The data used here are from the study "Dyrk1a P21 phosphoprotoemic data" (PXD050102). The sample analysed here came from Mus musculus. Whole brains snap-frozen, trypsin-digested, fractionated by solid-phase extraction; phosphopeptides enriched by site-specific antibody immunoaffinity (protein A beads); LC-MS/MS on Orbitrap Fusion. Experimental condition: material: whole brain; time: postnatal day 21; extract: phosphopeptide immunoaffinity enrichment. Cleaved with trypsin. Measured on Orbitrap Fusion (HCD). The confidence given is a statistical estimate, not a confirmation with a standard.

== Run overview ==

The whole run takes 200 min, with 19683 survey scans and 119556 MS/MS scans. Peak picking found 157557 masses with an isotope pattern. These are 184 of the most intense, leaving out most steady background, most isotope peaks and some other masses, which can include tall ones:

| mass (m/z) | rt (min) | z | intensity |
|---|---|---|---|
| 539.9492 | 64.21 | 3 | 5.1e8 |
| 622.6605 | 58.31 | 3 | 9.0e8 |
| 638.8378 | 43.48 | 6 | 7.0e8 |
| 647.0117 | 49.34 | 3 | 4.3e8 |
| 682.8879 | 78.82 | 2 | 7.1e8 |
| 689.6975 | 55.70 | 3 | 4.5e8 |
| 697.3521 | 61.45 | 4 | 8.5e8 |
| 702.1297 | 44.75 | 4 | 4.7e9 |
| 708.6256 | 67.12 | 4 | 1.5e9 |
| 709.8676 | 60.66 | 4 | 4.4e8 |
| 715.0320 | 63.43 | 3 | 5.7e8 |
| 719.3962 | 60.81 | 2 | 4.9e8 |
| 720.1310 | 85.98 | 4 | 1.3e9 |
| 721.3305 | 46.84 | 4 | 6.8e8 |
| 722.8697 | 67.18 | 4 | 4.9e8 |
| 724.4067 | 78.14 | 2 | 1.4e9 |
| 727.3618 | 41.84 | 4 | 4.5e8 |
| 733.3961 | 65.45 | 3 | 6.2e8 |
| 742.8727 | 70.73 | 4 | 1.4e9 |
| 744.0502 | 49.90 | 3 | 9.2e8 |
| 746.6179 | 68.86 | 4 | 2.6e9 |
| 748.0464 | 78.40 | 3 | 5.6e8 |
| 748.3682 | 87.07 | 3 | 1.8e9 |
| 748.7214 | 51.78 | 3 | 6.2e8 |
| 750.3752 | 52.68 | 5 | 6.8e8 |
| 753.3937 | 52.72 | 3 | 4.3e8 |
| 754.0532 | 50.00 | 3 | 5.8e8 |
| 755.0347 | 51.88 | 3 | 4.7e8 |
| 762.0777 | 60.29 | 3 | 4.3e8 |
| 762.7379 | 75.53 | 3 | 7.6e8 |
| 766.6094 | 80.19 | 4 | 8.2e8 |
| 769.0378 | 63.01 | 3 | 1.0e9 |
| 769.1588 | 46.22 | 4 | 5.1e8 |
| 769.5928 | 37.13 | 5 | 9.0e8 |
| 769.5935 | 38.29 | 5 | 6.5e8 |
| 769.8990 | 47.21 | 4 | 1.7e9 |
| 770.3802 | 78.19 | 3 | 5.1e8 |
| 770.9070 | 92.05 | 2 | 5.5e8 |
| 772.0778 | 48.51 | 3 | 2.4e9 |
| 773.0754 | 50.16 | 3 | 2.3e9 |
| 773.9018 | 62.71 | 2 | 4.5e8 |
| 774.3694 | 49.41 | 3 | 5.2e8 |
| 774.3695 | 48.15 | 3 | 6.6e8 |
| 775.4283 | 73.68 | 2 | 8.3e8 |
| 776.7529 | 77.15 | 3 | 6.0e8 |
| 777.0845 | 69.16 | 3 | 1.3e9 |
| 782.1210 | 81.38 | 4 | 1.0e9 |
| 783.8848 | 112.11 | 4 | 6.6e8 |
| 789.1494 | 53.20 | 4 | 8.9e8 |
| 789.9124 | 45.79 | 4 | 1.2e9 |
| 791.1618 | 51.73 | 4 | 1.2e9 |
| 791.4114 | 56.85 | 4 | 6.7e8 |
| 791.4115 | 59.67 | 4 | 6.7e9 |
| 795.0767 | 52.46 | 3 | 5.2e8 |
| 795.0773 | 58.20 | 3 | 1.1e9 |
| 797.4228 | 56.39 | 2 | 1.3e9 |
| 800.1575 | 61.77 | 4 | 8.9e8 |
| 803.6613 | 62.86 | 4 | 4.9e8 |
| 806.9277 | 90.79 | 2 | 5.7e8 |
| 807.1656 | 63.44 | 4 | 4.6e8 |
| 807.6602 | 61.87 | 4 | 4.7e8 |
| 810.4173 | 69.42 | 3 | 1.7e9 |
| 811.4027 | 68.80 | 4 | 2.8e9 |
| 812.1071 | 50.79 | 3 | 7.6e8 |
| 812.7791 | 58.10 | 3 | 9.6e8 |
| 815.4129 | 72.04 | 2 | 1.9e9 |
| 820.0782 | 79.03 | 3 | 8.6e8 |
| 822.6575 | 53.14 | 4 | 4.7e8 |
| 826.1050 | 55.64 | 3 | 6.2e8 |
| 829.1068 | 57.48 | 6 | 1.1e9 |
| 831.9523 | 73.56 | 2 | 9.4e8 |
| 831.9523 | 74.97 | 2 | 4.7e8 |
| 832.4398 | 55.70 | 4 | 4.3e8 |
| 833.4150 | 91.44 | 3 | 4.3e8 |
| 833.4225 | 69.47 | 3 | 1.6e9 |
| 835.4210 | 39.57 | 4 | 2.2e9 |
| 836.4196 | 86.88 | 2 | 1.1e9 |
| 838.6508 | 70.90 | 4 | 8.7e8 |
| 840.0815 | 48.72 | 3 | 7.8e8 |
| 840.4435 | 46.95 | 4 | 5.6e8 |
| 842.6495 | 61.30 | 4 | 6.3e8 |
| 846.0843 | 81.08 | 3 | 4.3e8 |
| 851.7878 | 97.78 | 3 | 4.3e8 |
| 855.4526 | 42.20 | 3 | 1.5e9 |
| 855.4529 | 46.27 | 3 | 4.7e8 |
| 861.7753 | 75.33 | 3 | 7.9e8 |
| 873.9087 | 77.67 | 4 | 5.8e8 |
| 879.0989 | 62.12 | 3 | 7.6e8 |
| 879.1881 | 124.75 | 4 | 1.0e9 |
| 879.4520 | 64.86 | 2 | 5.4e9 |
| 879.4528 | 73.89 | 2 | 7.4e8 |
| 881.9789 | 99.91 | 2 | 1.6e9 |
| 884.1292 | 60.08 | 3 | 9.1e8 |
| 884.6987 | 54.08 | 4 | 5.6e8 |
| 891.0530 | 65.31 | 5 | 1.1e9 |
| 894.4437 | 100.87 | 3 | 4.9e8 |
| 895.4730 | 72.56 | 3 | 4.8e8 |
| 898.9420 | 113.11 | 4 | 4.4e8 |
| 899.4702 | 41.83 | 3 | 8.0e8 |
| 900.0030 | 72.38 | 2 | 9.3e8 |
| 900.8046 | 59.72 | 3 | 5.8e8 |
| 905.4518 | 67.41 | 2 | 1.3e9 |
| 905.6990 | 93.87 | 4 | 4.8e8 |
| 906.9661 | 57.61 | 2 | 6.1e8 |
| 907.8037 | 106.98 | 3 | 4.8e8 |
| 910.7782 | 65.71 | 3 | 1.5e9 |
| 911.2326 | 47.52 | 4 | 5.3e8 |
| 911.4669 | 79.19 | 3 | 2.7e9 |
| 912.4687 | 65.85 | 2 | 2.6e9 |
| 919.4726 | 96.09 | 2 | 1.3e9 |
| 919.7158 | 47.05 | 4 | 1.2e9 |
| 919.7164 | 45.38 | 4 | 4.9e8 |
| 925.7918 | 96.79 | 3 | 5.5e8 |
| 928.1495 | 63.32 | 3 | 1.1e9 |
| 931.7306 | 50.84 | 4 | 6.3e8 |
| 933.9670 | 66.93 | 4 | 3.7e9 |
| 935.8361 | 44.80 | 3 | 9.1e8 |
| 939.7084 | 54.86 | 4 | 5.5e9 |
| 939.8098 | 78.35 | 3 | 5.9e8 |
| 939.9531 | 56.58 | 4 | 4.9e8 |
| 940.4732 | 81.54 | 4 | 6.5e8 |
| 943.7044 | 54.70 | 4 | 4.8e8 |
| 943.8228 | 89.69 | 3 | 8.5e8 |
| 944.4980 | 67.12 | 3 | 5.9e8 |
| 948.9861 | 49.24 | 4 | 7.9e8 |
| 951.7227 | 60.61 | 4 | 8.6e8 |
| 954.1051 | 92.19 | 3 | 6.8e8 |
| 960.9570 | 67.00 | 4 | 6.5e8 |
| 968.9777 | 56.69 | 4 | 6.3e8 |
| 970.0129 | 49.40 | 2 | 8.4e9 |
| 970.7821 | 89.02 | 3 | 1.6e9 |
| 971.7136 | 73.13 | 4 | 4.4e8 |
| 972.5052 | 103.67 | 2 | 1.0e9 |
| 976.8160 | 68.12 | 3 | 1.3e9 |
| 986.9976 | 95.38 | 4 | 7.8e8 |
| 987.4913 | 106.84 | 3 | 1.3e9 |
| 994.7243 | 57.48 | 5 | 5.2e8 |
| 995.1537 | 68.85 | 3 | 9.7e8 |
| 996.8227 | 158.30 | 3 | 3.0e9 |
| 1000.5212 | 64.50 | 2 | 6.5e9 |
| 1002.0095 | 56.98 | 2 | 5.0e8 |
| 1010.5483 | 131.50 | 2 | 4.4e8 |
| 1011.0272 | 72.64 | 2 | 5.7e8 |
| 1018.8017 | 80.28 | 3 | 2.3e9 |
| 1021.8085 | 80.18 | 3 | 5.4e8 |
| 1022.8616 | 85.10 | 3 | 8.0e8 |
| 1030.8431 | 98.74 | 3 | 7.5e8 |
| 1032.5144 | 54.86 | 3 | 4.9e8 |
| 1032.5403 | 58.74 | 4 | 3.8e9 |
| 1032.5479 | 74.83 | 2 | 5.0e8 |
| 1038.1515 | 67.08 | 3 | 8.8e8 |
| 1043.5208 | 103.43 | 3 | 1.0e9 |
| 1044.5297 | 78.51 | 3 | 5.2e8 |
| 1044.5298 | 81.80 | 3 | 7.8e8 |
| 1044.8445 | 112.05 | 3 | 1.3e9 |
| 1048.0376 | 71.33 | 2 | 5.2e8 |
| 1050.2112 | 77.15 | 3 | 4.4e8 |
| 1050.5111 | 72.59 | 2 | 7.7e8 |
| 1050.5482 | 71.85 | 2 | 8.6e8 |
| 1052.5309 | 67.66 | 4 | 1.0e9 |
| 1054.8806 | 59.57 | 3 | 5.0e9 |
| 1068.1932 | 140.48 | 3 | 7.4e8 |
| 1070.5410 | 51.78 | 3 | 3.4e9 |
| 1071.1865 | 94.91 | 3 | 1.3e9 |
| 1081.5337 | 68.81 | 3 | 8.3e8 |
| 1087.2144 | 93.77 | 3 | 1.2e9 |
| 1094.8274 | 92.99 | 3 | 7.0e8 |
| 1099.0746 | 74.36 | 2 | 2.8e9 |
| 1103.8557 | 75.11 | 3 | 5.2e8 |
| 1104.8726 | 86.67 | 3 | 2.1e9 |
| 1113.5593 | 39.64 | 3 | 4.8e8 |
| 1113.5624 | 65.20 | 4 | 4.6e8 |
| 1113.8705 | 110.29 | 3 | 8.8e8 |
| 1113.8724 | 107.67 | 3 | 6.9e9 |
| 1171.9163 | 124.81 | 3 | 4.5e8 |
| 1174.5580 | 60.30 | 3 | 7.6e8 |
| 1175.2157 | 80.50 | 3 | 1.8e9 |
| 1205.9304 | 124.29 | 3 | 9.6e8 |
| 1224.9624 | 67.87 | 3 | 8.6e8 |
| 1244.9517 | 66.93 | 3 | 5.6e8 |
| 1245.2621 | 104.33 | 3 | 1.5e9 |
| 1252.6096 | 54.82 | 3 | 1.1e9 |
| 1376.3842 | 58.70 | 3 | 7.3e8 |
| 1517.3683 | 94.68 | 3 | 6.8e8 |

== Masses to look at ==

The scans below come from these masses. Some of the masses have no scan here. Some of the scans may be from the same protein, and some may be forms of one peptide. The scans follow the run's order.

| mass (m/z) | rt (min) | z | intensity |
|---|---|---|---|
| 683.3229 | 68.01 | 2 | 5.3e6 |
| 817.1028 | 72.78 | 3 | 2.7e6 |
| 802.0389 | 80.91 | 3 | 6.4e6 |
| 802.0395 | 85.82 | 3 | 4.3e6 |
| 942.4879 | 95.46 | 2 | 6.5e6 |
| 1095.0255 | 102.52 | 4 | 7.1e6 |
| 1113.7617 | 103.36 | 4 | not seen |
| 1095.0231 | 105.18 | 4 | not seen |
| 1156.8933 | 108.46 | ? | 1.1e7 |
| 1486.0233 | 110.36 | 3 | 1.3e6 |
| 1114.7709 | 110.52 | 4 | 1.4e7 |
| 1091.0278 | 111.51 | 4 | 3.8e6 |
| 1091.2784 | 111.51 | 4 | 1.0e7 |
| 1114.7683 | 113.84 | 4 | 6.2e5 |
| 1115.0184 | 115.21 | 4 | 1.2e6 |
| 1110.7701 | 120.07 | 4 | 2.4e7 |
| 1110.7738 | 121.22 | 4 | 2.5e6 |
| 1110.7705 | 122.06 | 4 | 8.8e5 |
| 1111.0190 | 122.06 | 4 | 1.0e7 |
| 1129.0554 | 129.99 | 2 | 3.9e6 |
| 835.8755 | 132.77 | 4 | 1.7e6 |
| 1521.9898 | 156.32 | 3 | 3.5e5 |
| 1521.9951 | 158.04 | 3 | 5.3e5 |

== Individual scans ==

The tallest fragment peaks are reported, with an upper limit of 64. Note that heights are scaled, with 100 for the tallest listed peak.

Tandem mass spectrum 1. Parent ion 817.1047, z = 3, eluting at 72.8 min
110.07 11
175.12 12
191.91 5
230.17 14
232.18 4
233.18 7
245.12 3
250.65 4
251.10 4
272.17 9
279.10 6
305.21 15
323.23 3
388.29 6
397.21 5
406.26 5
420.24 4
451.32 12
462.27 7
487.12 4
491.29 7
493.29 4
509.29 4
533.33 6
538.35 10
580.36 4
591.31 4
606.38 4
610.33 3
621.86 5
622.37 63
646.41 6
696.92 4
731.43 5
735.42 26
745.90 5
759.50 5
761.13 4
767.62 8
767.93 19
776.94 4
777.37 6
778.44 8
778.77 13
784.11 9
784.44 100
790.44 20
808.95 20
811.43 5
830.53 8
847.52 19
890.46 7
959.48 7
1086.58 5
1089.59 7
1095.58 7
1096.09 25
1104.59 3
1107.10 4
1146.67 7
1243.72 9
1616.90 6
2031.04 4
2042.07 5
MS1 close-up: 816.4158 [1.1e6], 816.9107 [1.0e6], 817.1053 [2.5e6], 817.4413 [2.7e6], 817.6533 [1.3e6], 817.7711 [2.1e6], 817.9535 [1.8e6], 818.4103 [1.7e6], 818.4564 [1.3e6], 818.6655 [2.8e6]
Putative peptide: (tmtpro)-TSLEPQK(tmtpro)S(ph)LGEESLSR (99%)
Source protein: 1-phosphatidylinositol 4,5-bisphosphate phosphodiesterase beta-3 (Plcb3, P51432)
Fragment annotation: 175.12: y1+, 245.12: y2-NH3+, 305.21: whole tag, 406.26: b1+, 462.27: y4+, 493.29: b2+, 591.31: y5+, 606.38: b3+, 696.92: b7++, 731.43: b8-H3PO4++, 735.42: b4+, 777.37: y7+, 784.44: p-H3PO4+++, 808.95: y12-H3PO4++, 811.43: p-NH3+++, 890.46: y8+, 959.48: y9-H3PO4+, 1616.90: y12-H3PO4+

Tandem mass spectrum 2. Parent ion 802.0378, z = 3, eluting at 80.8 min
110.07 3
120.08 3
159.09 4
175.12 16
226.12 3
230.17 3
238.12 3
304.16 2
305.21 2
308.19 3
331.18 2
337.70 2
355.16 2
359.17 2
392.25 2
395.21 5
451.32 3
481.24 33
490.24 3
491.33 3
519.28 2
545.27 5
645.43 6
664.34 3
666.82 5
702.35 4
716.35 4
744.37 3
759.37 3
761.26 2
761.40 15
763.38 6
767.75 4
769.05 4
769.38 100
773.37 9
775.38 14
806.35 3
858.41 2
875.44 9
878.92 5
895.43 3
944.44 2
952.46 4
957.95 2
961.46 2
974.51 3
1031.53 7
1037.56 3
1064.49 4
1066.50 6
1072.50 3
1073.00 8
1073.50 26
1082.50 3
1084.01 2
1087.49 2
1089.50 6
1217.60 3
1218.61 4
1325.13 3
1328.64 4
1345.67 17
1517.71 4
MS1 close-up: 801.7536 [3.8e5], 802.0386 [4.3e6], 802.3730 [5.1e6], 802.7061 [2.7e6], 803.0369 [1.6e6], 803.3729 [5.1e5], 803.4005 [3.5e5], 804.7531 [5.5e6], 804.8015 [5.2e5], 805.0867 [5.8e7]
Putative peptide: (tmtpro)-SGS(ph)RN(deam)GDQWGVNPGGFVER (90%)
Source protein: Ankyrin repeat and sterile alpha motif domain-containing protein 1B (Anks1b, Q8BIZ1)
Fragment annotation: 120.08: imm(F), 159.09: imm(W), 175.12: y1+, 304.16: y2+, 305.21: whole tag, 337.70: b4-H3PO4++, 359.17: PGGF internal, 392.25: b1+, 395.21: b5-H3PO4++, 481.24: b7-H3PO4++, 545.27: b8-H3PO4++, 664.34: y6+, 666.82: b10-H3PO4++, 716.35: b11-H3PO4++, 744.37: y7-NH3+, 761.40: y7+, 769.38: p-H3PO4+++, 773.37: b12-H3PO4++, 858.41: y8-NH3+, 875.44: y8+, 878.92: b15-H3PO4++, 952.46: b16-H3PO4++, 957.95: y18-H3PO4++, 961.46: b7-H3PO4+, 974.51: y9+, 1031.53: y10+, 1217.60: y11+, 1218.61: y11+ iso1, 1328.64: y12-NH3+, 1345.67: y12+, 1517.71: y14+

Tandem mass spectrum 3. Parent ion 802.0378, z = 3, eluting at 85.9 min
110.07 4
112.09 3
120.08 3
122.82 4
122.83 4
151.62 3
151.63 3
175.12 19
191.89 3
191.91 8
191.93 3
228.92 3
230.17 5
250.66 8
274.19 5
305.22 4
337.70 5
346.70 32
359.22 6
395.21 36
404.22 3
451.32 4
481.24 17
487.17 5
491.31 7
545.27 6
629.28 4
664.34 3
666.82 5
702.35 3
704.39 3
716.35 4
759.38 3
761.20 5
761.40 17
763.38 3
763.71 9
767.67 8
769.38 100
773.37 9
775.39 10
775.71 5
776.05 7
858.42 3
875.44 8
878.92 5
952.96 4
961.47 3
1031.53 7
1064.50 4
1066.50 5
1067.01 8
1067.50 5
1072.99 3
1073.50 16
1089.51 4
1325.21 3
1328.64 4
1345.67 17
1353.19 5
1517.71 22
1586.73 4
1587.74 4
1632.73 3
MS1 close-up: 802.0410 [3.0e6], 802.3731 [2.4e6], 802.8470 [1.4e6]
The same precursor as scan 2, but 5 min later. A modification may sit on another residue here, which would move the fragments between the two sites. The peaks in common include that scan's y1+, y6+, y7+, y8+, y10+, y12+ and y14+.
Putative peptide: (tmtpro)-S(ph)GSRN(deam)GDQWGVNPGGFVER (90%)
Source protein: Ankyrin repeat and sterile alpha motif domain-containing protein 1B (Anks1b, Q8BIZ1)
Fragment annotation: 112.09: imm(R-NH3), 120.08: imm(F), 175.12: y1+, 305.22: whole tag, 337.70: b4-H3PO4++, 395.21: b5-H3PO4++, 481.24: b7-H3PO4++, 545.27: b8-H3PO4++, 664.34: y6+, 666.82: b10-H3PO4++, 716.35: b11-H3PO4++, 761.40: y7+, 769.38: p-H3PO4+++, 773.37: b12-H3PO4++, 858.42: y8-NH3+, 875.44: y8+, 878.92: b15-H3PO4++, 961.47: b7-H3PO4+, 1031.53: y10+, 1066.50: b18-H3PO4++, 1067.01: b18-H3PO4++ iso1, 1328.64: y12-NH3+, 1345.67: y12+, 1517.71: y14+, 1632.73: y15+

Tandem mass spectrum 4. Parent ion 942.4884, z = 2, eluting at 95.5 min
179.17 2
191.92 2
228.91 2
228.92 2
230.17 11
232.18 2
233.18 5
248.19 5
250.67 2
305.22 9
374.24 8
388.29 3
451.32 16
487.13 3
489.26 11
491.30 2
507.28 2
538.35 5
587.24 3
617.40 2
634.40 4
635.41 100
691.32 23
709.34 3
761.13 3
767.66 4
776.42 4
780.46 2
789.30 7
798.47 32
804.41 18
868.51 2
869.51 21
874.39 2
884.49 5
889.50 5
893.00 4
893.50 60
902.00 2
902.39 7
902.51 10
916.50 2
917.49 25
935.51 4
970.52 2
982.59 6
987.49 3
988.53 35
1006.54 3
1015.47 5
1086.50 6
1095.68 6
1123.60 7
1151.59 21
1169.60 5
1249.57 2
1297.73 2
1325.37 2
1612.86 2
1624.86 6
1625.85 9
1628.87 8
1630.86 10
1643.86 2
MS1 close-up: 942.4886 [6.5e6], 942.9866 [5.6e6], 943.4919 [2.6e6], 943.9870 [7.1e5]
Putative peptide: (tmtpro)-S(ph)DSDLIAYPSK(tmtpro) (98%)
Source protein: Ankyrin repeat and sterile alpha motif domain-containing protein 1B (Anks1b, Q8BIZ1)
Fragment annotation: 305.22: whole tag, 451.32: y1+, 489.26: b2-H3PO4+, 538.35: y2+, 587.24: b2+, 617.40: y3-H2O+, 635.41: y3+, 691.32: b4-H3PO4+, 780.46: y4-H2O+, 789.30: b4+, 798.47: y4+, 804.41: b5-H3PO4+, 869.51: y5+, 874.39: a5+, 893.50: p-H3PO4++, 902.39: b5+, 917.49: b6-H3PO4+, 982.59: y6+, 988.53: b7-H3PO4+, 1015.47: b6+, 1086.50: b7+, 1095.68: y7+, 1151.59: b8-H3PO4+, 1249.57: b8+, 1297.73: y9+

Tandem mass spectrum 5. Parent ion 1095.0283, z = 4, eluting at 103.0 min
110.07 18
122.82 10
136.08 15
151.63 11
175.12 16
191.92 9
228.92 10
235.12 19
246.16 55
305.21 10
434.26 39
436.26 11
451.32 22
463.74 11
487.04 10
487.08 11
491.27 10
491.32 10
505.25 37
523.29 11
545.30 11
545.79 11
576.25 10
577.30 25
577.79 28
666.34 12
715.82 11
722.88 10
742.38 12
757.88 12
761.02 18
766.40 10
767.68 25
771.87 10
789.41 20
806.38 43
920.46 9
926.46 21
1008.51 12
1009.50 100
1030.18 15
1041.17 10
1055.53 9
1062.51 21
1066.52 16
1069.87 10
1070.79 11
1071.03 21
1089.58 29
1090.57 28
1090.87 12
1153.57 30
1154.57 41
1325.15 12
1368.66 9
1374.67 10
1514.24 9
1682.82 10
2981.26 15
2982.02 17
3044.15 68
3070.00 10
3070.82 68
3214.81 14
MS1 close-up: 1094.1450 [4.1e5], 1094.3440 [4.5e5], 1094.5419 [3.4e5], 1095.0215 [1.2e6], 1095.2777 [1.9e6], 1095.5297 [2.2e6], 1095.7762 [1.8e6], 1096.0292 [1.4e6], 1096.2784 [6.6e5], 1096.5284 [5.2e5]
Putative peptide: (tmtpro)-EPSGNHT(ph)PPQLSPSLSQSTYTTGGSLDVPHIIM(ox)QGDAR via the M+1 peak (90%)
Source protein: Ankyrin repeat and sterile alpha motif domain-containing protein 1B (Anks1b, Q8BIZ1)
Fragment annotation: 110.07: imm(H), 136.08: imm(Y), 175.12: y1+, 246.16: y2+, 305.21: whole tag, 434.26: b1+, 436.26: PPQL internal, 463.74: b6++, 505.25: b7-H3PO4++, 523.29: PPQLS internal, 545.30: y10-CH4SO++, 545.79: y10-CH4SO++ iso1, 577.30: y10++, 666.34: b10-H3PO4++, 722.88: b11-H3PO4++, 742.38: y7-CH4SO+, 766.40: b12-H3PO4++, 771.87: b11++, 789.41: b5+, 806.38: y7+, 926.46: b6+, 1009.50: b7-H3PO4+, 1062.51: b17-H2O++, 1089.58: y10-CH4SO+, 1153.57: y10+, 1154.57: y10+ iso1

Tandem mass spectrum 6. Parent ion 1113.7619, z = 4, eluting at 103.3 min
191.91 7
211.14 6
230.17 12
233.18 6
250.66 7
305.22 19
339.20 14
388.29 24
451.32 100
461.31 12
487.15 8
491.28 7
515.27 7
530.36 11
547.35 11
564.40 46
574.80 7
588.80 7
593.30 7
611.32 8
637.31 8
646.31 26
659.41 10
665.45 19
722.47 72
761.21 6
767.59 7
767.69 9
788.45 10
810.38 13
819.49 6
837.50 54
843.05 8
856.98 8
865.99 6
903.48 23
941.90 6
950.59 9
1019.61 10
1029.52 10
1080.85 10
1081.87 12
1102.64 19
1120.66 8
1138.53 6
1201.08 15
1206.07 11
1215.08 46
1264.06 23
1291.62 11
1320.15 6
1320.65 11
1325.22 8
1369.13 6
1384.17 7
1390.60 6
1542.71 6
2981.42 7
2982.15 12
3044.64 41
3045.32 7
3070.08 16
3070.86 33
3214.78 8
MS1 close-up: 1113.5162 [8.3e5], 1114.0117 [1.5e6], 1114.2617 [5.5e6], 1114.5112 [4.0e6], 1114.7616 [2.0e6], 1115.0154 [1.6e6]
Putative peptide: (tmtpro)-N(deam)FPMEMEPSASLDTFPSENENFLC(cam)ELVDT(ph)AVTK(tmtpro) (15%) or (tmtpro)-NFPMEMEPSASLDTFPSENEN(deam)FLC(cam)ELVDT(ph)AVTK(tmtpro) (15%) or (tmtpro)-NFPMEMEPSASLDTFPSEN(deam)ENFLC(cam)ELVDT(ph)AVTK(tmtpro) (15%) or (tmtpro)-NFPMEMEPSASLDTFPSENENFLC(cam)ELVDT(ph)AVTK(tmtpro) via the M+1 peak (15%) or other (40%)
The extra dalton could be deamidation or an isotope peak.
Source protein: Ankyrin repeat and sterile alpha motif domain-containing protein 1B (Anks1b, Q8BIZ1), if the peptide is right
Fragment annotation, assuming the first: 305.22: whole tag, 451.32: y1+, 722.47: y4+, 903.48: y5+, 1019.61: y7-H3PO4+, 1542.71: y24++

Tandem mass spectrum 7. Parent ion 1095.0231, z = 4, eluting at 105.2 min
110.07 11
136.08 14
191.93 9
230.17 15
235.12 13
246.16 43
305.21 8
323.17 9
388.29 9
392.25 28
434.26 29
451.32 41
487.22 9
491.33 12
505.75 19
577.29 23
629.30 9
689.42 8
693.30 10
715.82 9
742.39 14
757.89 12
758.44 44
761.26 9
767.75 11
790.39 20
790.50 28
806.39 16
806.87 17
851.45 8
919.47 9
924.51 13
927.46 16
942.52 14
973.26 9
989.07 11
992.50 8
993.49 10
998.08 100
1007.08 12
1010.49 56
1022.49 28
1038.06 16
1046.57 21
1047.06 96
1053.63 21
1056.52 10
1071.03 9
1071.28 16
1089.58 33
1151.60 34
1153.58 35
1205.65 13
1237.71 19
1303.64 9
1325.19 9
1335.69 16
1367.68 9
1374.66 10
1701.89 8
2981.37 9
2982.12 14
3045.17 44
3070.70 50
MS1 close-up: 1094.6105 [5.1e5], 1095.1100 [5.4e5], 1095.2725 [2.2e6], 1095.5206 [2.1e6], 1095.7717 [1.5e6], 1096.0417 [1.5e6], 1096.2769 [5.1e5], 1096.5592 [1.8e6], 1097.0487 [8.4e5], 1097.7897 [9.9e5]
Putative peptide: (tmtpro)-EPS(ph)GN(deam)HTPPQLSPSLSQSTYTTGGSLDVPHIIM(ox)QGDAR (90%)
Source protein: Ankyrin repeat and sterile alpha motif domain-containing protein 1B (Anks1b, Q8BIZ1)
Fragment annotation: 110.07: imm(H), 136.08: imm(Y), 246.16: y2+, 305.21: whole tag, 323.17: PPQ internal, 434.26: b1+, 505.75: b7-H3PO4++, 577.29: y10++, 629.30: y6-CH4SO+, 693.30: y6+, 715.82: b10++, 742.39: y7-CH4SO+, 806.39: y7+, 806.87: b12-H2O++, 919.47: y8+, 1010.49: b7-H3PO4+, 1056.52: y9+, 1089.58: y10-CH4SO+, 1153.58: y10+, 1367.68: y12+

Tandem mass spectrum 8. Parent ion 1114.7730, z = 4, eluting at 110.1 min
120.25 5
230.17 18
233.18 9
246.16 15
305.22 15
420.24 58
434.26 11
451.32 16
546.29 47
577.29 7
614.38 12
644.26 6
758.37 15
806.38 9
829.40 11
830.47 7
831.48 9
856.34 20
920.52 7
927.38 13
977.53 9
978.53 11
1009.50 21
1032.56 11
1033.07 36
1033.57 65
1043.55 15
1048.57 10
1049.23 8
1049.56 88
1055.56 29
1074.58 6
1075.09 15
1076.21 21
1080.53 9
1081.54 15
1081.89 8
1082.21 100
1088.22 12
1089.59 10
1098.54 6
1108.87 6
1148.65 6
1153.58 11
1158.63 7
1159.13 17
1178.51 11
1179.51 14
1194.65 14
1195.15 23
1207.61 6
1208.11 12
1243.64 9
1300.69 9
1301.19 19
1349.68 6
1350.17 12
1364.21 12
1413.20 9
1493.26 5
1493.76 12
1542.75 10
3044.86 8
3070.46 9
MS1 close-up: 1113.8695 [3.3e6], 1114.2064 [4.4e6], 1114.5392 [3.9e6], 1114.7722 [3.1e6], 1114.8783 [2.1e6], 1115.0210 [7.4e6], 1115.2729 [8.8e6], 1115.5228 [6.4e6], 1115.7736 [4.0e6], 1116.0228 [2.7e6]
Putative peptide: unknown

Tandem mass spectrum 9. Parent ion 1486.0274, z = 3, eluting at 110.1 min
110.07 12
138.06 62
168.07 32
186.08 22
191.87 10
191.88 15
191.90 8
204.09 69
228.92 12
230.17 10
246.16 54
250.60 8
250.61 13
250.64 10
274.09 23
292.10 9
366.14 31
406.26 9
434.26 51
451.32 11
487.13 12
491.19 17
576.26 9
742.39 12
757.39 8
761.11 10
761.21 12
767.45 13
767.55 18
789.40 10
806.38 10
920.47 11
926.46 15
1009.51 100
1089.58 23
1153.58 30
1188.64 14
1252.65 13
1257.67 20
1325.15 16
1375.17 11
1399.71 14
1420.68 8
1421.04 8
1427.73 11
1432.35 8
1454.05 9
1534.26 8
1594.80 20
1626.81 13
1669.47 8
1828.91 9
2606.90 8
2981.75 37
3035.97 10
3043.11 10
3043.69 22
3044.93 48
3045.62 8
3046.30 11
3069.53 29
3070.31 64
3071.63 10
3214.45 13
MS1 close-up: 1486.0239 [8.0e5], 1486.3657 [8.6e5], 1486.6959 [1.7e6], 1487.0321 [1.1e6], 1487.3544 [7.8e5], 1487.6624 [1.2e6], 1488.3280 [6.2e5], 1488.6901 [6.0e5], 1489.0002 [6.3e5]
Putative peptide: (tmtpro)-EPSGNHT(ph)PPQLS(ph)PSLSQSTYTTGGSLDVPHIIM(ox)QGDAR (20%) or (tmtpro)-EPSGNHT(ph)PPQLSPSLSQSTYTTGGS(ph)LDVPHIIM(ox)QGDAR (10%) or (tmtpro)-EPSGNHT(ph)PPQLSPSLSQS(ph)TYTTGGSLDVPHIIM(ox)QGDAR (5%) or (tmtpro)-EPSGNHT(ph)PPQLSPSLS(ph)QSTYTTGGSLDVPHIIM(ox)QGDAR (5%) or other (60%)
The peaks do not settle the modification site.
Source protein: Ankyrin repeat and sterile alpha motif domain-containing protein 1B (Anks1b, Q8BIZ1), if the peptide is right
Fragment annotation, assuming the first: 110.07: imm(H), 246.16: y2+, 406.26: a1+, 434.26: b1+, 789.40: b5+, 806.38: y7+, 926.46: b6+, 1009.51: b7-H3PO4+, 1089.58: y10-CH4SO+, 1153.58: y10+, 1188.64: y11-CH4SO+, 1252.65: y11+

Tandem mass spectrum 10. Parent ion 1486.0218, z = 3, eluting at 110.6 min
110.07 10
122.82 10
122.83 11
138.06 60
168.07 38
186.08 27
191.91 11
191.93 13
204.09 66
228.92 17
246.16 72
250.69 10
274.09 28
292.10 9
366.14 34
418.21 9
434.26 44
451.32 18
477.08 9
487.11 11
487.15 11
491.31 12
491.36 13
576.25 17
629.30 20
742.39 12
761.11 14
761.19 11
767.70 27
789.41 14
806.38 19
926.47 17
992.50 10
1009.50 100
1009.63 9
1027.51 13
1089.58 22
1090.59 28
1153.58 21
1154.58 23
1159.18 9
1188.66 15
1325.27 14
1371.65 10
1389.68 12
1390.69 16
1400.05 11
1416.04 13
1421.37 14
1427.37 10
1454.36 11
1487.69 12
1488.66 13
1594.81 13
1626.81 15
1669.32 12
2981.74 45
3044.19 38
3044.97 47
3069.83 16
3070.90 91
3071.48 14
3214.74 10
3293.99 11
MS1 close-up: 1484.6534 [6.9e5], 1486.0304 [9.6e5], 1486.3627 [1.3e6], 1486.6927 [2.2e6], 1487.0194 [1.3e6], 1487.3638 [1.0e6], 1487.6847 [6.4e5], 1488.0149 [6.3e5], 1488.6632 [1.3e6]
Putative peptide: (tmtpro)-EPSGNHTPPQLS(ph)PSLSQSTYTTGGS(ph)LDVPHIIM(ox)QGDAR (10%) or (tmtpro)-EPSGNHTPPQLS(ph)PSLSQS(ph)TYTTGGSLDVPHIIM(ox)QGDAR (5%) or (tmtpro)-EPSGNHTPPQLS(ph)PSLS(ph)QSTYTTGGSLDVPHIIM(ox)QGDAR (5%) or (tmtpro)-EPSGNHTPPQLS(ph)PS(ph)LSQSTYTTGGSLDVPHIIM(ox)QGDAR (5%) or other (75%)
The peaks do not settle the modification site.
Source protein: Ankyrin repeat and sterile alpha motif domain-containing protein 1B (Anks1b, Q8BIZ1), if the peptide is right
Fragment annotation, assuming the first: 110.07: imm(H), 246.16: y2+, 418.21: y4+, 434.26: b1+, 629.30: y6-CH4SO+, 742.39: y7-CH4SO+, 789.41: b5+, 806.38: y7+, 926.47: b6+, 1009.50: b7-H2O+, 1027.51: b7+, 1089.58: y10-CH4SO+, 1090.59: y10-CH4SO+ iso1, 1153.58: y10+, 1154.58: y10+ iso1, 1188.66: y11-CH4SO+, 1488.66: b25++

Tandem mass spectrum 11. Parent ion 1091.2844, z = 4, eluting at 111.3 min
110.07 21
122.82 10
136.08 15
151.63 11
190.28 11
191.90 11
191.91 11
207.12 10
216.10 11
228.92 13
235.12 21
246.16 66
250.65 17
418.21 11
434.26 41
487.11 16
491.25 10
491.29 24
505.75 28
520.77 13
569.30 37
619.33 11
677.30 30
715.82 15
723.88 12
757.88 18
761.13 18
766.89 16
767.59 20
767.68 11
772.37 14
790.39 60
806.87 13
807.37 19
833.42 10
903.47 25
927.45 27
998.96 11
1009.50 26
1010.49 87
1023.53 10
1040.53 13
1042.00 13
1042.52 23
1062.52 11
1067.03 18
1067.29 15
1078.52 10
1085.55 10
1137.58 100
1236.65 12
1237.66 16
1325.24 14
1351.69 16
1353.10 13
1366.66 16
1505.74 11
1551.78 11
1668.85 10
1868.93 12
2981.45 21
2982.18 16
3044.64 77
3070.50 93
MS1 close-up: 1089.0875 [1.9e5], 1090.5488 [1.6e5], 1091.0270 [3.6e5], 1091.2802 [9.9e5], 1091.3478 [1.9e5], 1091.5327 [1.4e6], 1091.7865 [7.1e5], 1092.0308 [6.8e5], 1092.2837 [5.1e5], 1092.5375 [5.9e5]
Putative peptide: (tmtpro)-EPS(ph)GN(deam)HTPPQLSPSLSQSTYTTGGSLDVPHIIMQGDAR via the M+1 peak (85%) or other (15%)
Source protein: Ankyrin repeat and sterile alpha motif domain-containing protein 1B (Anks1b, Q8BIZ1)
Fragment annotation: 110.07: imm(H), 136.08: imm(Y), 207.12: PH-CO internal, 216.10: SQ internal, 235.12: PH internal, 246.16: y2+, 418.21: y4+, 434.26: b1+, 505.75: b7-H3PO4++, 520.77: y9++, 569.30: y10++, 677.30: y6+, 715.82: b10++, 723.88: y13-H2O++, 766.89: b12-H3PO4++, 772.37: b11++, 790.39: y7+, 806.87: b12-H2O++, 807.37: b12-H2O++ iso1, 833.42: y16++, 903.47: y8+, 998.96: b16-H2O++, 1010.49: b7-H3PO4+, 1040.53: y9+, 1137.58: y10+, 1236.65: y11+, 1237.66: y11+ iso1, 1351.69: y12+, 1551.78: y14+

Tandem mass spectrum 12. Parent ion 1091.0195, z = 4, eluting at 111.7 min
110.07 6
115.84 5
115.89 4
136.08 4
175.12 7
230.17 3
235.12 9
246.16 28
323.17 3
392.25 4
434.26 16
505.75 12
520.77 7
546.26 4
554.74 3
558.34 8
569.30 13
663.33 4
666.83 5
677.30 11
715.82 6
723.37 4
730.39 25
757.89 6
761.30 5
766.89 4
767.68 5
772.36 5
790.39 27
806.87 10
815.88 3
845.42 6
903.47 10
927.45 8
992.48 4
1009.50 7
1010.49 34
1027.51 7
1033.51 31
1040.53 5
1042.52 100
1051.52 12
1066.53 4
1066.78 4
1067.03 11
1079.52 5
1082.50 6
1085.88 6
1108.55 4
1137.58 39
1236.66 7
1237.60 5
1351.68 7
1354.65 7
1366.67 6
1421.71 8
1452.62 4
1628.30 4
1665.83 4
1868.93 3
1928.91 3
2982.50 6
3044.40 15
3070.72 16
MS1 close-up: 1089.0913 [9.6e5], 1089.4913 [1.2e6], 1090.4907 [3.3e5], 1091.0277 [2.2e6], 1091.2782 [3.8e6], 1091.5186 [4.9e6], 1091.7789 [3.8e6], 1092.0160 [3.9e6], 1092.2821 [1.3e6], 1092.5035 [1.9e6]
Against scan 7, this peptide measures about 16.01 Da lighter. The peaks in common include scan 7's b1+, b10++ and y2+. Moved by the same mass, divided by the ion's charge: scan 7's y7+ to 790.39, y8+ to 903.47, y9+ to 1040.53, y10+ to 1137.58, y10++ to 569.30.
Putative peptide: (tmtpro)-EPS(ph)GN(deam)HTPPQLSPSLSQSTYTTGGSLDVPHIIMQGDAR (90%)
Source protein: Ankyrin repeat and sterile alpha motif domain-containing protein 1B (Anks1b, Q8BIZ1)
Fragment annotation: 110.07: imm(H), 136.08: imm(Y), 175.12: y1+, 235.12: PH internal, 246.16: y2+, 323.17: PPQ internal, 434.26: b1+, 505.75: b7-H3PO4++, 520.77: y9++, 546.26: y5+, 554.74: b7++, 569.30: y10++, 666.83: b10-H3PO4++, 677.30: y6+, 715.82: b10++, 723.37: b11-H3PO4++, 766.89: b12-H3PO4++, 772.36: b11++, 790.39: y7+, 806.87: b12-H2O++, 815.88: b12++, 903.47: y8+, 1010.49: b7-H3PO4+, 1040.53: y9+, 1066.53: y20++, 1137.58: y10+, 1236.66: y11+, 1351.68: y12+, 1665.83: y16+

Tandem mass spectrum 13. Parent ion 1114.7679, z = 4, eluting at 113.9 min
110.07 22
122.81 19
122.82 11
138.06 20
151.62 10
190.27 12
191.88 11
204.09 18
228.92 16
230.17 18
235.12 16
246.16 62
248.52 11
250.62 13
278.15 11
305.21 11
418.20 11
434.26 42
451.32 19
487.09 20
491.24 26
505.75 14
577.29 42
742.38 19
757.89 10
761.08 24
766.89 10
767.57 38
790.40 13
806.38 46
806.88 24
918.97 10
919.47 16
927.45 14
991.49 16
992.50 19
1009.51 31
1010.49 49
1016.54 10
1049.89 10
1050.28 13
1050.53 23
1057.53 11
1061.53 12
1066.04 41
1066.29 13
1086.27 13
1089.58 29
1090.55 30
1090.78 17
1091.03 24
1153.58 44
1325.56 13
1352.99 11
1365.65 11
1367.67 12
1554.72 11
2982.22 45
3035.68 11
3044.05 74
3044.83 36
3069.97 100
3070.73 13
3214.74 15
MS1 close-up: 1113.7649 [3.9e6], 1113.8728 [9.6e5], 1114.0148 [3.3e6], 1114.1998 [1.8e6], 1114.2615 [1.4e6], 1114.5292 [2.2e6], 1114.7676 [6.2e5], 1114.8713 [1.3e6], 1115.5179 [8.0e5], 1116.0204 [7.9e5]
Putative peptide: none found

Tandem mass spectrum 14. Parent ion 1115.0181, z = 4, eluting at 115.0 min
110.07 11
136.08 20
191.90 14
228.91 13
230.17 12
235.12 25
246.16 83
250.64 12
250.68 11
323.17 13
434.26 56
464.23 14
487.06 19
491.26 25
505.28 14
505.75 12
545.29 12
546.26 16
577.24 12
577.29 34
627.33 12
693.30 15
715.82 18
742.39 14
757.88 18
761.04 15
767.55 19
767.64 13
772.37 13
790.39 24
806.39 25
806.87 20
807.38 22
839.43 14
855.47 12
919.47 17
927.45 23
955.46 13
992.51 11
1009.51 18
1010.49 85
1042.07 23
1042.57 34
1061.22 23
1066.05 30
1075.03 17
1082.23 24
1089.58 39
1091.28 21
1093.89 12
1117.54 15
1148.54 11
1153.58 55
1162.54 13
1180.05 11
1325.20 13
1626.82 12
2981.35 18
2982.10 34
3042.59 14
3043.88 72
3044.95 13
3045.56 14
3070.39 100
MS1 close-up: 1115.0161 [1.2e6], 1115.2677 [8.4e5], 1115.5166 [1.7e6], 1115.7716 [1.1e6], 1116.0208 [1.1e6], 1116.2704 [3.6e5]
Putative peptide: (tmtpro)-EPSGN(deam)HTPPQLSPSLSQST(ph)Y(ph)TTGGSLDVPHIIM(ox)QGDAR (40%) or other (60%)
Source protein: Ankyrin repeat and sterile alpha motif domain-containing protein 1B (Anks1b, Q8BIZ1), if the peptide is right
Fragment annotation: 110.07: imm(H), 136.08: imm(Y), 246.16: y2+, 323.17: PPQ internal, 434.26: b1+, 464.23: b6++, 505.75: b7-H2O++, 545.29: y10-CH4SO++, 546.26: y5+, 577.29: y10++, 693.30: y6+, 742.39: y7-CH4SO+, 790.39: b5+, 806.39: y7+, 855.47: y8-CH4SO+, 919.47: y8+, 927.45: b6+, 1010.49: b7-H2O+, 1089.58: y10-CH4SO+, 1153.58: y10+

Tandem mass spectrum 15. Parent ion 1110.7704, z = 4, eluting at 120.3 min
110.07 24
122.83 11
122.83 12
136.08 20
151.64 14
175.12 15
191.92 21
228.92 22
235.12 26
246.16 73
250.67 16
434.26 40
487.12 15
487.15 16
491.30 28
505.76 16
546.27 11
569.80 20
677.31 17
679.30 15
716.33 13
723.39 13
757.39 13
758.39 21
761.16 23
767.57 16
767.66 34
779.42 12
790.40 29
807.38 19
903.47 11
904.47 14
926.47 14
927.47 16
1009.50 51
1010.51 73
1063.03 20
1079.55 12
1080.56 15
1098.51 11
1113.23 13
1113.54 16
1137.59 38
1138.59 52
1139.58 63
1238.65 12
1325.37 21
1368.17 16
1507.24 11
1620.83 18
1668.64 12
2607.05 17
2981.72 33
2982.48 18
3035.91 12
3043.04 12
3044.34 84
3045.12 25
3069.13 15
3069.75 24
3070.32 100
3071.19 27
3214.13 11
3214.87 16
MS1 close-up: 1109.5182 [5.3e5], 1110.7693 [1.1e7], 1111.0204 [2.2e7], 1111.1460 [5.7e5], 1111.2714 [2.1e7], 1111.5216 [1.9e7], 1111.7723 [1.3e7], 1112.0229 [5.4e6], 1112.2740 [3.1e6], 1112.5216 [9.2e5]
Putative peptide: (tmtpro)-EPSGNHT(ph)PPQLS(ph)PSLSQSTYTTGGSLDVPHIIMQGDAR (20%) or (tmtpro)-EPSGNHTPPQLS(ph)PSLSQSTYTTGGS(ph)LDVPHIIMQGDAR (5%) or (tmtpro)-EPSGNHTPPQLS(ph)PSLSQS(ph)TYTTGGSLDVPHIIMQGDAR (5%) or (tmtpro)-EPSGNHTPPQLS(ph)PSLS(ph)QSTYTTGGSLDVPHIIMQGDAR (5%) or other (65%)
The peaks do not settle the modification site.
Source protein: Ankyrin repeat and sterile alpha motif domain-containing protein 1B (Anks1b, Q8BIZ1), if the peptide is right
Fragment annotation, assuming the first: 110.07: imm(H), 136.08: imm(Y), 175.12: y1+, 246.16: y2+, 434.26: b1+, 546.27: y5+, 677.31: y6+, 790.40: y7+, 903.47: y8+, 926.47: b6+, 927.47: b6+ iso1, 1009.50: b7-H3PO4+, 1137.59: y10+, 1138.59: y10+ iso1, 1139.58: y10+ iso2

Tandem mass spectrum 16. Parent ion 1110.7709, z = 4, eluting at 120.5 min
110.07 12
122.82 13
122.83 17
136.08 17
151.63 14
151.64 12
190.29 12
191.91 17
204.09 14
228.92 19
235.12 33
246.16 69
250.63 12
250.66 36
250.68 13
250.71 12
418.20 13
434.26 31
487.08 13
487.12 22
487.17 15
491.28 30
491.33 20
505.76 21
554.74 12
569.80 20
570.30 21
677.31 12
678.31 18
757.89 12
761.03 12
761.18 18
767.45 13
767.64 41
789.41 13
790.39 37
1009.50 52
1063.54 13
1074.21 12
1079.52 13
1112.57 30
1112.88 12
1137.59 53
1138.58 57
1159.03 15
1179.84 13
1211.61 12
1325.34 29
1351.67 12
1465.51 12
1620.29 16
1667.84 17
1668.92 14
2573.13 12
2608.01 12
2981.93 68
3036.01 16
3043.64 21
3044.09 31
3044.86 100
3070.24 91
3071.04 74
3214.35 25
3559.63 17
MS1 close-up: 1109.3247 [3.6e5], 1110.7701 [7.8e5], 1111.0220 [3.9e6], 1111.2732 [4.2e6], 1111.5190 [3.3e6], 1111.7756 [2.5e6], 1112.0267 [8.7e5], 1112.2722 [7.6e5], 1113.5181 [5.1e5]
Putative peptide: (tmtpro)-EPSGNHT(ph)PPQLS(ph)PSLSQSTYTTGGSLDVPHIIMQGDAR (40%) or (tmtpro)-EPSGNHT(ph)PPQLSPSLSQS(ph)TYTTGGSLDVPHIIMQGDAR (5%) or (tmtpro)-EPSGNHT(ph)PPQLSPSLSQSTYTTGGS(ph)LDVPHIIMQGDAR (5%) or (tmtpro)-EPSGNHT(ph)PPQLSPSLS(ph)QSTYTTGGSLDVPHIIMQGDAR (5%) or other (45%)
The peaks do not settle the modification site.
Source protein: Ankyrin repeat and sterile alpha motif domain-containing protein 1B (Anks1b, Q8BIZ1), if the peptide is right
Fragment annotation, assuming the first: 110.07: imm(H), 136.08: imm(Y), 246.16: y2+, 418.20: y4+, 434.26: b1+, 677.31: y6+, 789.41: b5+, 790.39: y7+, 1009.50: b7-H3PO4+, 1079.52: y30+++, 1137.59: y10+, 1138.58: y10+ iso1, 1351.67: y12+, 2573.13: b20+

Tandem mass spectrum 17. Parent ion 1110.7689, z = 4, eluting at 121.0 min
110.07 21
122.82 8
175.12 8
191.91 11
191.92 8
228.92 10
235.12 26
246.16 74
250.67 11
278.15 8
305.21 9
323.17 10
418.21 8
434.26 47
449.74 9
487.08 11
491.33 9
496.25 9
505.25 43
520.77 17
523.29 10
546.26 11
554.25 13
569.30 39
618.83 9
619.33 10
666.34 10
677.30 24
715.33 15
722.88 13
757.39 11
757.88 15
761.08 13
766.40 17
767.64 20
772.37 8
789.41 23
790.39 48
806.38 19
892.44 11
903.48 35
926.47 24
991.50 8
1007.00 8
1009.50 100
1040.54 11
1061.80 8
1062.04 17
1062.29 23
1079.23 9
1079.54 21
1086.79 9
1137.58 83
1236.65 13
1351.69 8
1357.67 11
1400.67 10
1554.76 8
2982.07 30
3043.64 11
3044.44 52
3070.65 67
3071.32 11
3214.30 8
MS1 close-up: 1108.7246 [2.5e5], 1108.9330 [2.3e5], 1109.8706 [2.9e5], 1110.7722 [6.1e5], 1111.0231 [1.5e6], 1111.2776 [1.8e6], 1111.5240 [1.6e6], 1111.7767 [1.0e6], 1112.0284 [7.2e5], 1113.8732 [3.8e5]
Putative peptide: (tmtpro)-EPSGNHT(ph)PPQLSPSLSQSTYTTGGS(ph)LDVPHIIMQGDAR (30%) or (tmtpro)-EPSGNHT(ph)PPQLSPSLSQSTYT(ph)TGGSLDVPHIIMQGDAR (20%) or (tmtpro)-EPSGNHT(ph)PPQLSPSLSQSTYTT(ph)GGSLDVPHIIMQGDAR (15%) or (tmtpro)-EPSGNHT(ph)PPQLS(ph)PSLSQSTYTTGGSLDVPHIIMQGDAR (5%) or other (30%)
The peaks do not settle the modification site.
Source protein: Ankyrin repeat and sterile alpha motif domain-containing protein 1B (Anks1b, Q8BIZ1), if the peptide is right
Fragment annotation, assuming the first: 110.07: imm(H), 175.12: y1+, 235.12: PH internal, 246.16: y2+, 305.21: whole tag, 323.17: PPQ internal, 418.21: y4+, 434.26: b1+, 505.25: b7-H3PO4++, 520.77: y9++, 523.29: PPQLS internal, 546.26: y5+, 554.25: b7++, 569.30: y10++, 618.83: y11++, 619.33: y11++ iso1, 666.34: b10-H3PO4++, 677.30: y6+, 715.33: b10++, 722.88: b11-H3PO4++, 766.40: b12-H3PO4++, 789.41: b5+, 790.39: y7+, 806.38: b12-H2O++, 903.48: y8+, 926.47: b6+, 1007.00: y19-H3PO4++, 1009.50: b7-H3PO4+, 1040.54: y9+, 1137.58: y10+, 1236.65: y11+, 1351.69: y12+

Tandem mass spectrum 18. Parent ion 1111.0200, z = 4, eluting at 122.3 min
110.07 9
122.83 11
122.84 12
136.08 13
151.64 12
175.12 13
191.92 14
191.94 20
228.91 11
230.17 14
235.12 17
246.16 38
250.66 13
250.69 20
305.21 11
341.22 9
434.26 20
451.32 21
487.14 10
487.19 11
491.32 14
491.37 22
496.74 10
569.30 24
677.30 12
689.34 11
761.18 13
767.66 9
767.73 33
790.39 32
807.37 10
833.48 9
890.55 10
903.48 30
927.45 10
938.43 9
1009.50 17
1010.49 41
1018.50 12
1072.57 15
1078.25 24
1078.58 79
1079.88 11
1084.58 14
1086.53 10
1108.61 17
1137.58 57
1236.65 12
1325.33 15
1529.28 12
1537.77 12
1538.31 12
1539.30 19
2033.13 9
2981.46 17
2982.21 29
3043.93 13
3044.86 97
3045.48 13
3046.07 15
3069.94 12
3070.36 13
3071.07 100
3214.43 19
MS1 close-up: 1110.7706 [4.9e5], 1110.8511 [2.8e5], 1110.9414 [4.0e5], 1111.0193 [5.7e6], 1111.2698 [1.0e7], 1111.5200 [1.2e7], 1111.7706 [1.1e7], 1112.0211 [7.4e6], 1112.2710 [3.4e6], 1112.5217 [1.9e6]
Putative peptide: no peptide assigned

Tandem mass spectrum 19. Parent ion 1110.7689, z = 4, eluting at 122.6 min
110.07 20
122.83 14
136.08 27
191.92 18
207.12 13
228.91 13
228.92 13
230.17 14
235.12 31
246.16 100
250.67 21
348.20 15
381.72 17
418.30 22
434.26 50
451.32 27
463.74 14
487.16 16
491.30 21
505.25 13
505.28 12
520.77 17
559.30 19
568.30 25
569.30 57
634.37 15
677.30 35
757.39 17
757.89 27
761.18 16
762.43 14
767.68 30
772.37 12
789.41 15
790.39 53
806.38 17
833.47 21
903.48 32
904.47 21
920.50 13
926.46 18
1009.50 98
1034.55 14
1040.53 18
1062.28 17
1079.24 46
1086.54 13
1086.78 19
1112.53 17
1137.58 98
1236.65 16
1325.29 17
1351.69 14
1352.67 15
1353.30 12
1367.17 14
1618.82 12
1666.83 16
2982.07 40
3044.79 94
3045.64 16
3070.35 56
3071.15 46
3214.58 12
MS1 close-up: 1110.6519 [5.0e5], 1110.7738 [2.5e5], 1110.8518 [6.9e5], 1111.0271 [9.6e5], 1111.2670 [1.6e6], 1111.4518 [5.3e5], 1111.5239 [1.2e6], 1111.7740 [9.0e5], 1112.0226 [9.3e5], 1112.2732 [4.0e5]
Relative to scan 12, this peptide measures about 79.00 Da heavier. Recurring here: that scan's y7+, y8+, y9+, y9++, y10+, y10++, y11+ and y12+.
Putative peptide: (tmtpro)-EPSGNHT(ph)PPQLS(ph)PSLSQSTYTTGGSLDVPHIIMQGDAR (75%) or other (25%)
Source protein: Ankyrin repeat and sterile alpha motif domain-containing protein 1B (Anks1b, Q8BIZ1), if the peptide is right
Fragment annotation: 110.07: imm(H), 136.08: imm(Y), 207.12: PH-CO internal, 235.12: PH internal, 246.16: y2+, 348.20: PHI internal, 434.26: b1+, 463.74: b6++, 520.77: y9++, 569.30: y10++, 677.30: y6+, 789.41: b5+, 790.39: y7+, 806.38: b12-H3PO4++, 903.48: y8+, 926.46: b6+, 1009.50: b7-H3PO4+, 1040.53: y9+, 1137.58: y10+, 1236.65: y11+, 1351.69: y12+

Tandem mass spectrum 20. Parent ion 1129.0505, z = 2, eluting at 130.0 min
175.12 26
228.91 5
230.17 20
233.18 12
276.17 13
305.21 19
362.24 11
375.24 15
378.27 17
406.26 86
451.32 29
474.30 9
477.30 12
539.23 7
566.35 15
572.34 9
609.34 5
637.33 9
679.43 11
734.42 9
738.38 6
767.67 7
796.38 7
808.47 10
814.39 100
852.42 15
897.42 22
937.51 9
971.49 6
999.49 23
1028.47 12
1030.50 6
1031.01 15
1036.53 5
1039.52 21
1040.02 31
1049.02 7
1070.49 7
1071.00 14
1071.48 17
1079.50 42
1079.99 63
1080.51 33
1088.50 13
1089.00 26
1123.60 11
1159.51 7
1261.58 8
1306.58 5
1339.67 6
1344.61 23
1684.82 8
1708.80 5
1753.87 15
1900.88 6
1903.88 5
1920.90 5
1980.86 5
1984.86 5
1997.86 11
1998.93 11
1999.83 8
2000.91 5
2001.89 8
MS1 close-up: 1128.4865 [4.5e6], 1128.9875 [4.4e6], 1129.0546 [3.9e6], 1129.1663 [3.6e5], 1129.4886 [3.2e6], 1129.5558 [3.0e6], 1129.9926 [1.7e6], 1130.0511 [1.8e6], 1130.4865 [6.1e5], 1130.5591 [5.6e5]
Putative peptide: (tmtpro)-TPS(ph)FTSEWEEIDK(tmtpro) (80%) or (tmtpro)-TPSFT(ph)SEWEEIDK(tmtpro) (15%)
The peaks do not settle the modification site.
Source protein: Ankyrin repeat and sterile alpha motif domain-containing protein 1B (Anks1b, Q8BIZ1)
Fragment annotation, assuming the first: 305.21: whole tag, 378.27: a1+, 406.26: b1+, 451.32: y1+, 566.35: y2+, 572.34: b3-H3PO4+, 679.43: y3+, 808.47: y4+, 937.51: y5+, 1036.53: b7-H3PO4+, 1123.60: y6+, 1339.67: y8+, 1708.80: b12-H3PO4+, 1753.87: y12-H3PO4+

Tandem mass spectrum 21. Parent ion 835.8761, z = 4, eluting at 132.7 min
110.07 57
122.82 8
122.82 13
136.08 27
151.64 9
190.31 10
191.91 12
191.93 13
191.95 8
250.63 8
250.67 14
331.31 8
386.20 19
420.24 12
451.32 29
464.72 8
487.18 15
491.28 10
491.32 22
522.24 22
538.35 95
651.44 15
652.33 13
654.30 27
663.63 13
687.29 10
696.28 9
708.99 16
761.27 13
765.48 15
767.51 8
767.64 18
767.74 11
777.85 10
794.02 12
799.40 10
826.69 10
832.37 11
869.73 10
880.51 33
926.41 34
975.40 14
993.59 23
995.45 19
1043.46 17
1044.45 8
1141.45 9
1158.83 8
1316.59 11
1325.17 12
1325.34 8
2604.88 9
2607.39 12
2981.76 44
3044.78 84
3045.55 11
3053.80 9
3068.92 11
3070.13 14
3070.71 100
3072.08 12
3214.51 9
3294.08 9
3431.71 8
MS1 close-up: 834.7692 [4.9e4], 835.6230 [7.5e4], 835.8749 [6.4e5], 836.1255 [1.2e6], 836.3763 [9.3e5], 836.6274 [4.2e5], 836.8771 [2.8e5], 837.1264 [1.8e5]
Putative peptide: (tmtpro)-DYS(ph)FEDLC(cam)HTIS(ph)DHYLDNLSK(tmtpro) (85%) or (tmtpro)-DYS(ph)FEDLC(cam)HT(ph)ISDHYLDNLSK(tmtpro) (10%) or (tmtpro)-DYS(ph)FEDLC(cam)HTISDHY(ph)LDNLSK(tmtpro) (5%)
The peaks do not settle the modification site.
Source protein: Ankyrin repeat and sterile alpha motif domain-containing protein 1B (Anks1b, Q8BIZ1)
Fragment annotation, assuming the first: 110.07: imm(H), 136.08: imm(Y), 420.24: b1+, 451.32: y1+, 538.35: y2+, 651.44: y3+, 652.33: b3-H3PO4+, 765.48: y4+, 777.85: b10-H3PO4++, 799.40: b4-H3PO4+, 880.51: y5+, 975.40: b13-H3PO4++, 993.59: y6+, 1043.46: b6-H3PO4+, 1141.45: b6+, 1316.59: b8-H3PO4+

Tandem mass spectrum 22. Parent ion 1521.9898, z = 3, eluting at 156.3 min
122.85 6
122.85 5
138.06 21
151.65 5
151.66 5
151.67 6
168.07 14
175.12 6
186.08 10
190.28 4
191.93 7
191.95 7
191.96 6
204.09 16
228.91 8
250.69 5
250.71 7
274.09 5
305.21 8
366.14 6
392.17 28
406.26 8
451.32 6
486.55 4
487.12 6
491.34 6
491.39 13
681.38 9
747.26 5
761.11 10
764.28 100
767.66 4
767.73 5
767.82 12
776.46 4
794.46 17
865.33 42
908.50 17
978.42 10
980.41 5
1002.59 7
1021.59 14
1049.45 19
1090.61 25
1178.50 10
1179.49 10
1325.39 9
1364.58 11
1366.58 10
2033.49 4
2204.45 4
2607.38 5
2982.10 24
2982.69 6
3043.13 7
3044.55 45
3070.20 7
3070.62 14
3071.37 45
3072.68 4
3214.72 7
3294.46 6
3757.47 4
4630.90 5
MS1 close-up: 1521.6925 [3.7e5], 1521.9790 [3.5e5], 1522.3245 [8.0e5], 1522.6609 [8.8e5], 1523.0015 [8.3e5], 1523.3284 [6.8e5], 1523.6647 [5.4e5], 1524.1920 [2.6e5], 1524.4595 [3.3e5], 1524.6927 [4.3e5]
Putative peptide: (tmtpro)-TSSTINLS(ph)PGEVEDEEEDPNSC(cam)GPTGLWEALTPC(cam)N(deam)GC(cam)R (90%)
Source protein: Ankyrin repeat and sterile alpha motif domain-containing protein 1B (Anks1b, Q8BIZ1)
Fragment annotation: 175.12: y1+, 305.21: whole tag, 392.17: y3+, 406.26: b1+, 681.38: b4+, 747.26: y6-NH3+, 764.28: y6+, 776.46: b5-H2O+, 794.46: b5+, 865.33: y7+, 908.50: b6+, 978.42: y8+, 1021.59: b7+, 1049.45: y9+, 1090.61: b8-H3PO4+, 1178.50: y10+, 1179.49: y10+ iso1, 1364.58: y11+

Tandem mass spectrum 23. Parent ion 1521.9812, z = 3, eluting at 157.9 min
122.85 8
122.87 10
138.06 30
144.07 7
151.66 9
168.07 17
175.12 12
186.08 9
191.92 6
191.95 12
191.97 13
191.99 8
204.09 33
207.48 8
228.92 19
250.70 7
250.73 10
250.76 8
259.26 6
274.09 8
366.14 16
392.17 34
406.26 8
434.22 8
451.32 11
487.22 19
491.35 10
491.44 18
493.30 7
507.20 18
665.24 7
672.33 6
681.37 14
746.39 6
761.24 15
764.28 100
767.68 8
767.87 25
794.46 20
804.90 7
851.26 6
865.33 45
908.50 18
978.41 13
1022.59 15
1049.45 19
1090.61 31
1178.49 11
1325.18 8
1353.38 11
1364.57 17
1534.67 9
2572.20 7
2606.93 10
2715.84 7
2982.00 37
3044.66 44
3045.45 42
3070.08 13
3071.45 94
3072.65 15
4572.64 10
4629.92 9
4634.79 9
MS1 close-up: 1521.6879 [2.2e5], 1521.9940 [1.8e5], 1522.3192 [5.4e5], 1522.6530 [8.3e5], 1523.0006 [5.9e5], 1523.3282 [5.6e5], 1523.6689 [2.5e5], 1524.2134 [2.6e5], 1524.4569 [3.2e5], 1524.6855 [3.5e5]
Same precursor as scan 22, but 2 min later. The peaks in common include that scan's y1+, y3+, y6+, y7+, y8+, y9+, y10+ and y11+.
Putative peptide: (tmtpro)-TSSTINLS(ph)PGEVEDEEEDPNSC(cam)GPTGLWEALTPC(cam)N(deam)GC(cam)R (90%)
Source protein: Ankyrin repeat and sterile alpha motif domain-containing protein 1B (Anks1b, Q8BIZ1)
Fragment annotation: 175.12: y1+, 392.17: y3+, 406.26: b1+, 493.30: b2+, 507.20: y4+, 681.37: b4+, 764.28: y6+, 794.46: b5+, 865.33: y7+, 908.50: b6+, 978.41: y8+, 1049.45: y9+, 1090.61: b8-H3PO4+, 1178.49: y10+, 1364.57: y11+, 1534.67: y13+

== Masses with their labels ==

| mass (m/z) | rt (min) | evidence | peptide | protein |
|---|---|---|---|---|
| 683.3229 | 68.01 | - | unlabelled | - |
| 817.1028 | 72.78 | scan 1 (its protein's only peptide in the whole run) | (tmtpro)-TSLEPQK(tmtpro)S(ph)LGEESLSR | Plcb3 (rests on one peptide) |
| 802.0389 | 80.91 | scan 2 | (tmtpro)-SGS(ph)RN(deam)GDQWGVNPGGFVER | Anks1b |
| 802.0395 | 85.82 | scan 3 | (tmtpro)-S(ph)GSRN(deam)GDQWGVNPGGFVER | Anks1b |
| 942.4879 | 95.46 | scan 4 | (tmtpro)-S(ph)DSDLIAYPSK(tmtpro) | Anks1b |
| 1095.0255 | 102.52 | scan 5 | (tmtpro)-EPSGNHT(ph)PPQLSPSLSQSTYTTGGSLDVPHIIM(ox)QGDAR via the M+1 peak | Anks1b |
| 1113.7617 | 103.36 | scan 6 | (tmtpro)-N(deam)FPMEMEPSASLDTFPSENENFLC(cam)ELVDT(ph)AVTK(tmtpro) (only a guess) | Anks1b, if the peptide is right |
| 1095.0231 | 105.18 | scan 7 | (tmtpro)-EPS(ph)GN(deam)HTPPQLSPSLSQSTYTTGGSLDVPHIIM(ox)QGDAR | Anks1b |
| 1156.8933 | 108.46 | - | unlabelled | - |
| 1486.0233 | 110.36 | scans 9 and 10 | (tmtpro)-EPSGNHT(ph)PPQLS(ph)PSLSQSTYTTGGSLDVPHIIM(ox)QGDAR (only a guess) | Anks1b, if the peptide is right |
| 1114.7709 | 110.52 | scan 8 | unlabelled | - |
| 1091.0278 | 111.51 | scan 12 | (tmtpro)-EPS(ph)GN(deam)HTPPQLSPSLSQSTYTTGGSLDVPHIIMQGDAR | Anks1b |
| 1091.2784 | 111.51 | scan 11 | (tmtpro)-EPS(ph)GN(deam)HTPPQLSPSLSQSTYTTGGSLDVPHIIMQGDAR via the M+1 peak | Anks1b |
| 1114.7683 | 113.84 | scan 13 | unlabelled | - |
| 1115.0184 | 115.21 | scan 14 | (tmtpro)-EPSGN(deam)HTPPQLSPSLSQST(ph)Y(ph)TTGGSLDVPHIIM(ox)QGDAR (only a guess) | Anks1b, if the peptide is right |
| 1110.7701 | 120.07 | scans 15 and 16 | (tmtpro)-EPSGNHT(ph)PPQLS(ph)PSLSQSTYTTGGSLDVPHIIMQGDAR (only a guess) | Anks1b, if the peptide is right |
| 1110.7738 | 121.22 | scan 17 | (tmtpro)-EPSGNHT(ph)PPQLSPSLSQSTYTTGGS(ph)LDVPHIIMQGDAR (only a guess) | Anks1b, if the peptide is right |
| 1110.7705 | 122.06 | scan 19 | (tmtpro)-EPSGNHT(ph)PPQLS(ph)PSLSQSTYTTGGSLDVPHIIMQGDAR (uncertain) | Anks1b, if the peptide is right |
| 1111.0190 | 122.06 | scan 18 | unlabelled | - |
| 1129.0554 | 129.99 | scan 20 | (tmtpro)-TPS(ph)FTSEWEEIDK(tmtpro) (site uncertain) | Anks1b |
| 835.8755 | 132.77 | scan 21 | (tmtpro)-DYS(ph)FEDLC(cam)HTIS(ph)DHYLDNLSK(tmtpro) (site uncertain) | Anks1b |
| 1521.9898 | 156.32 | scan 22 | (tmtpro)-TSSTINLS(ph)PGEVEDEEEDPNSC(cam)GPTGLWEALTPC(cam)N(deam)GC(cam)R | Anks1b |
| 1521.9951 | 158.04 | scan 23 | (tmtpro)-TSSTINLS(ph)PGEVEDEEEDPNSC(cam)GPTGLWEALTPC(cam)N(deam)GC(cam)R | Anks1b |

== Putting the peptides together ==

- Scans 2, 3, 4, 5, 7, 11, 12, 20, 21, 22 and 23: 6 peptides of Ankyrin repeat and sterile alpha motif domain-containing protein 1B (Anks1b, Q8BIZ1). These scans cover residues 342-362, 378-415, 694-712, 738-748, 772-784 and 962-999 of its 1259 residues. Scans 6, 9, 10, 14, 15, 16, 17 and 19 may belong here too.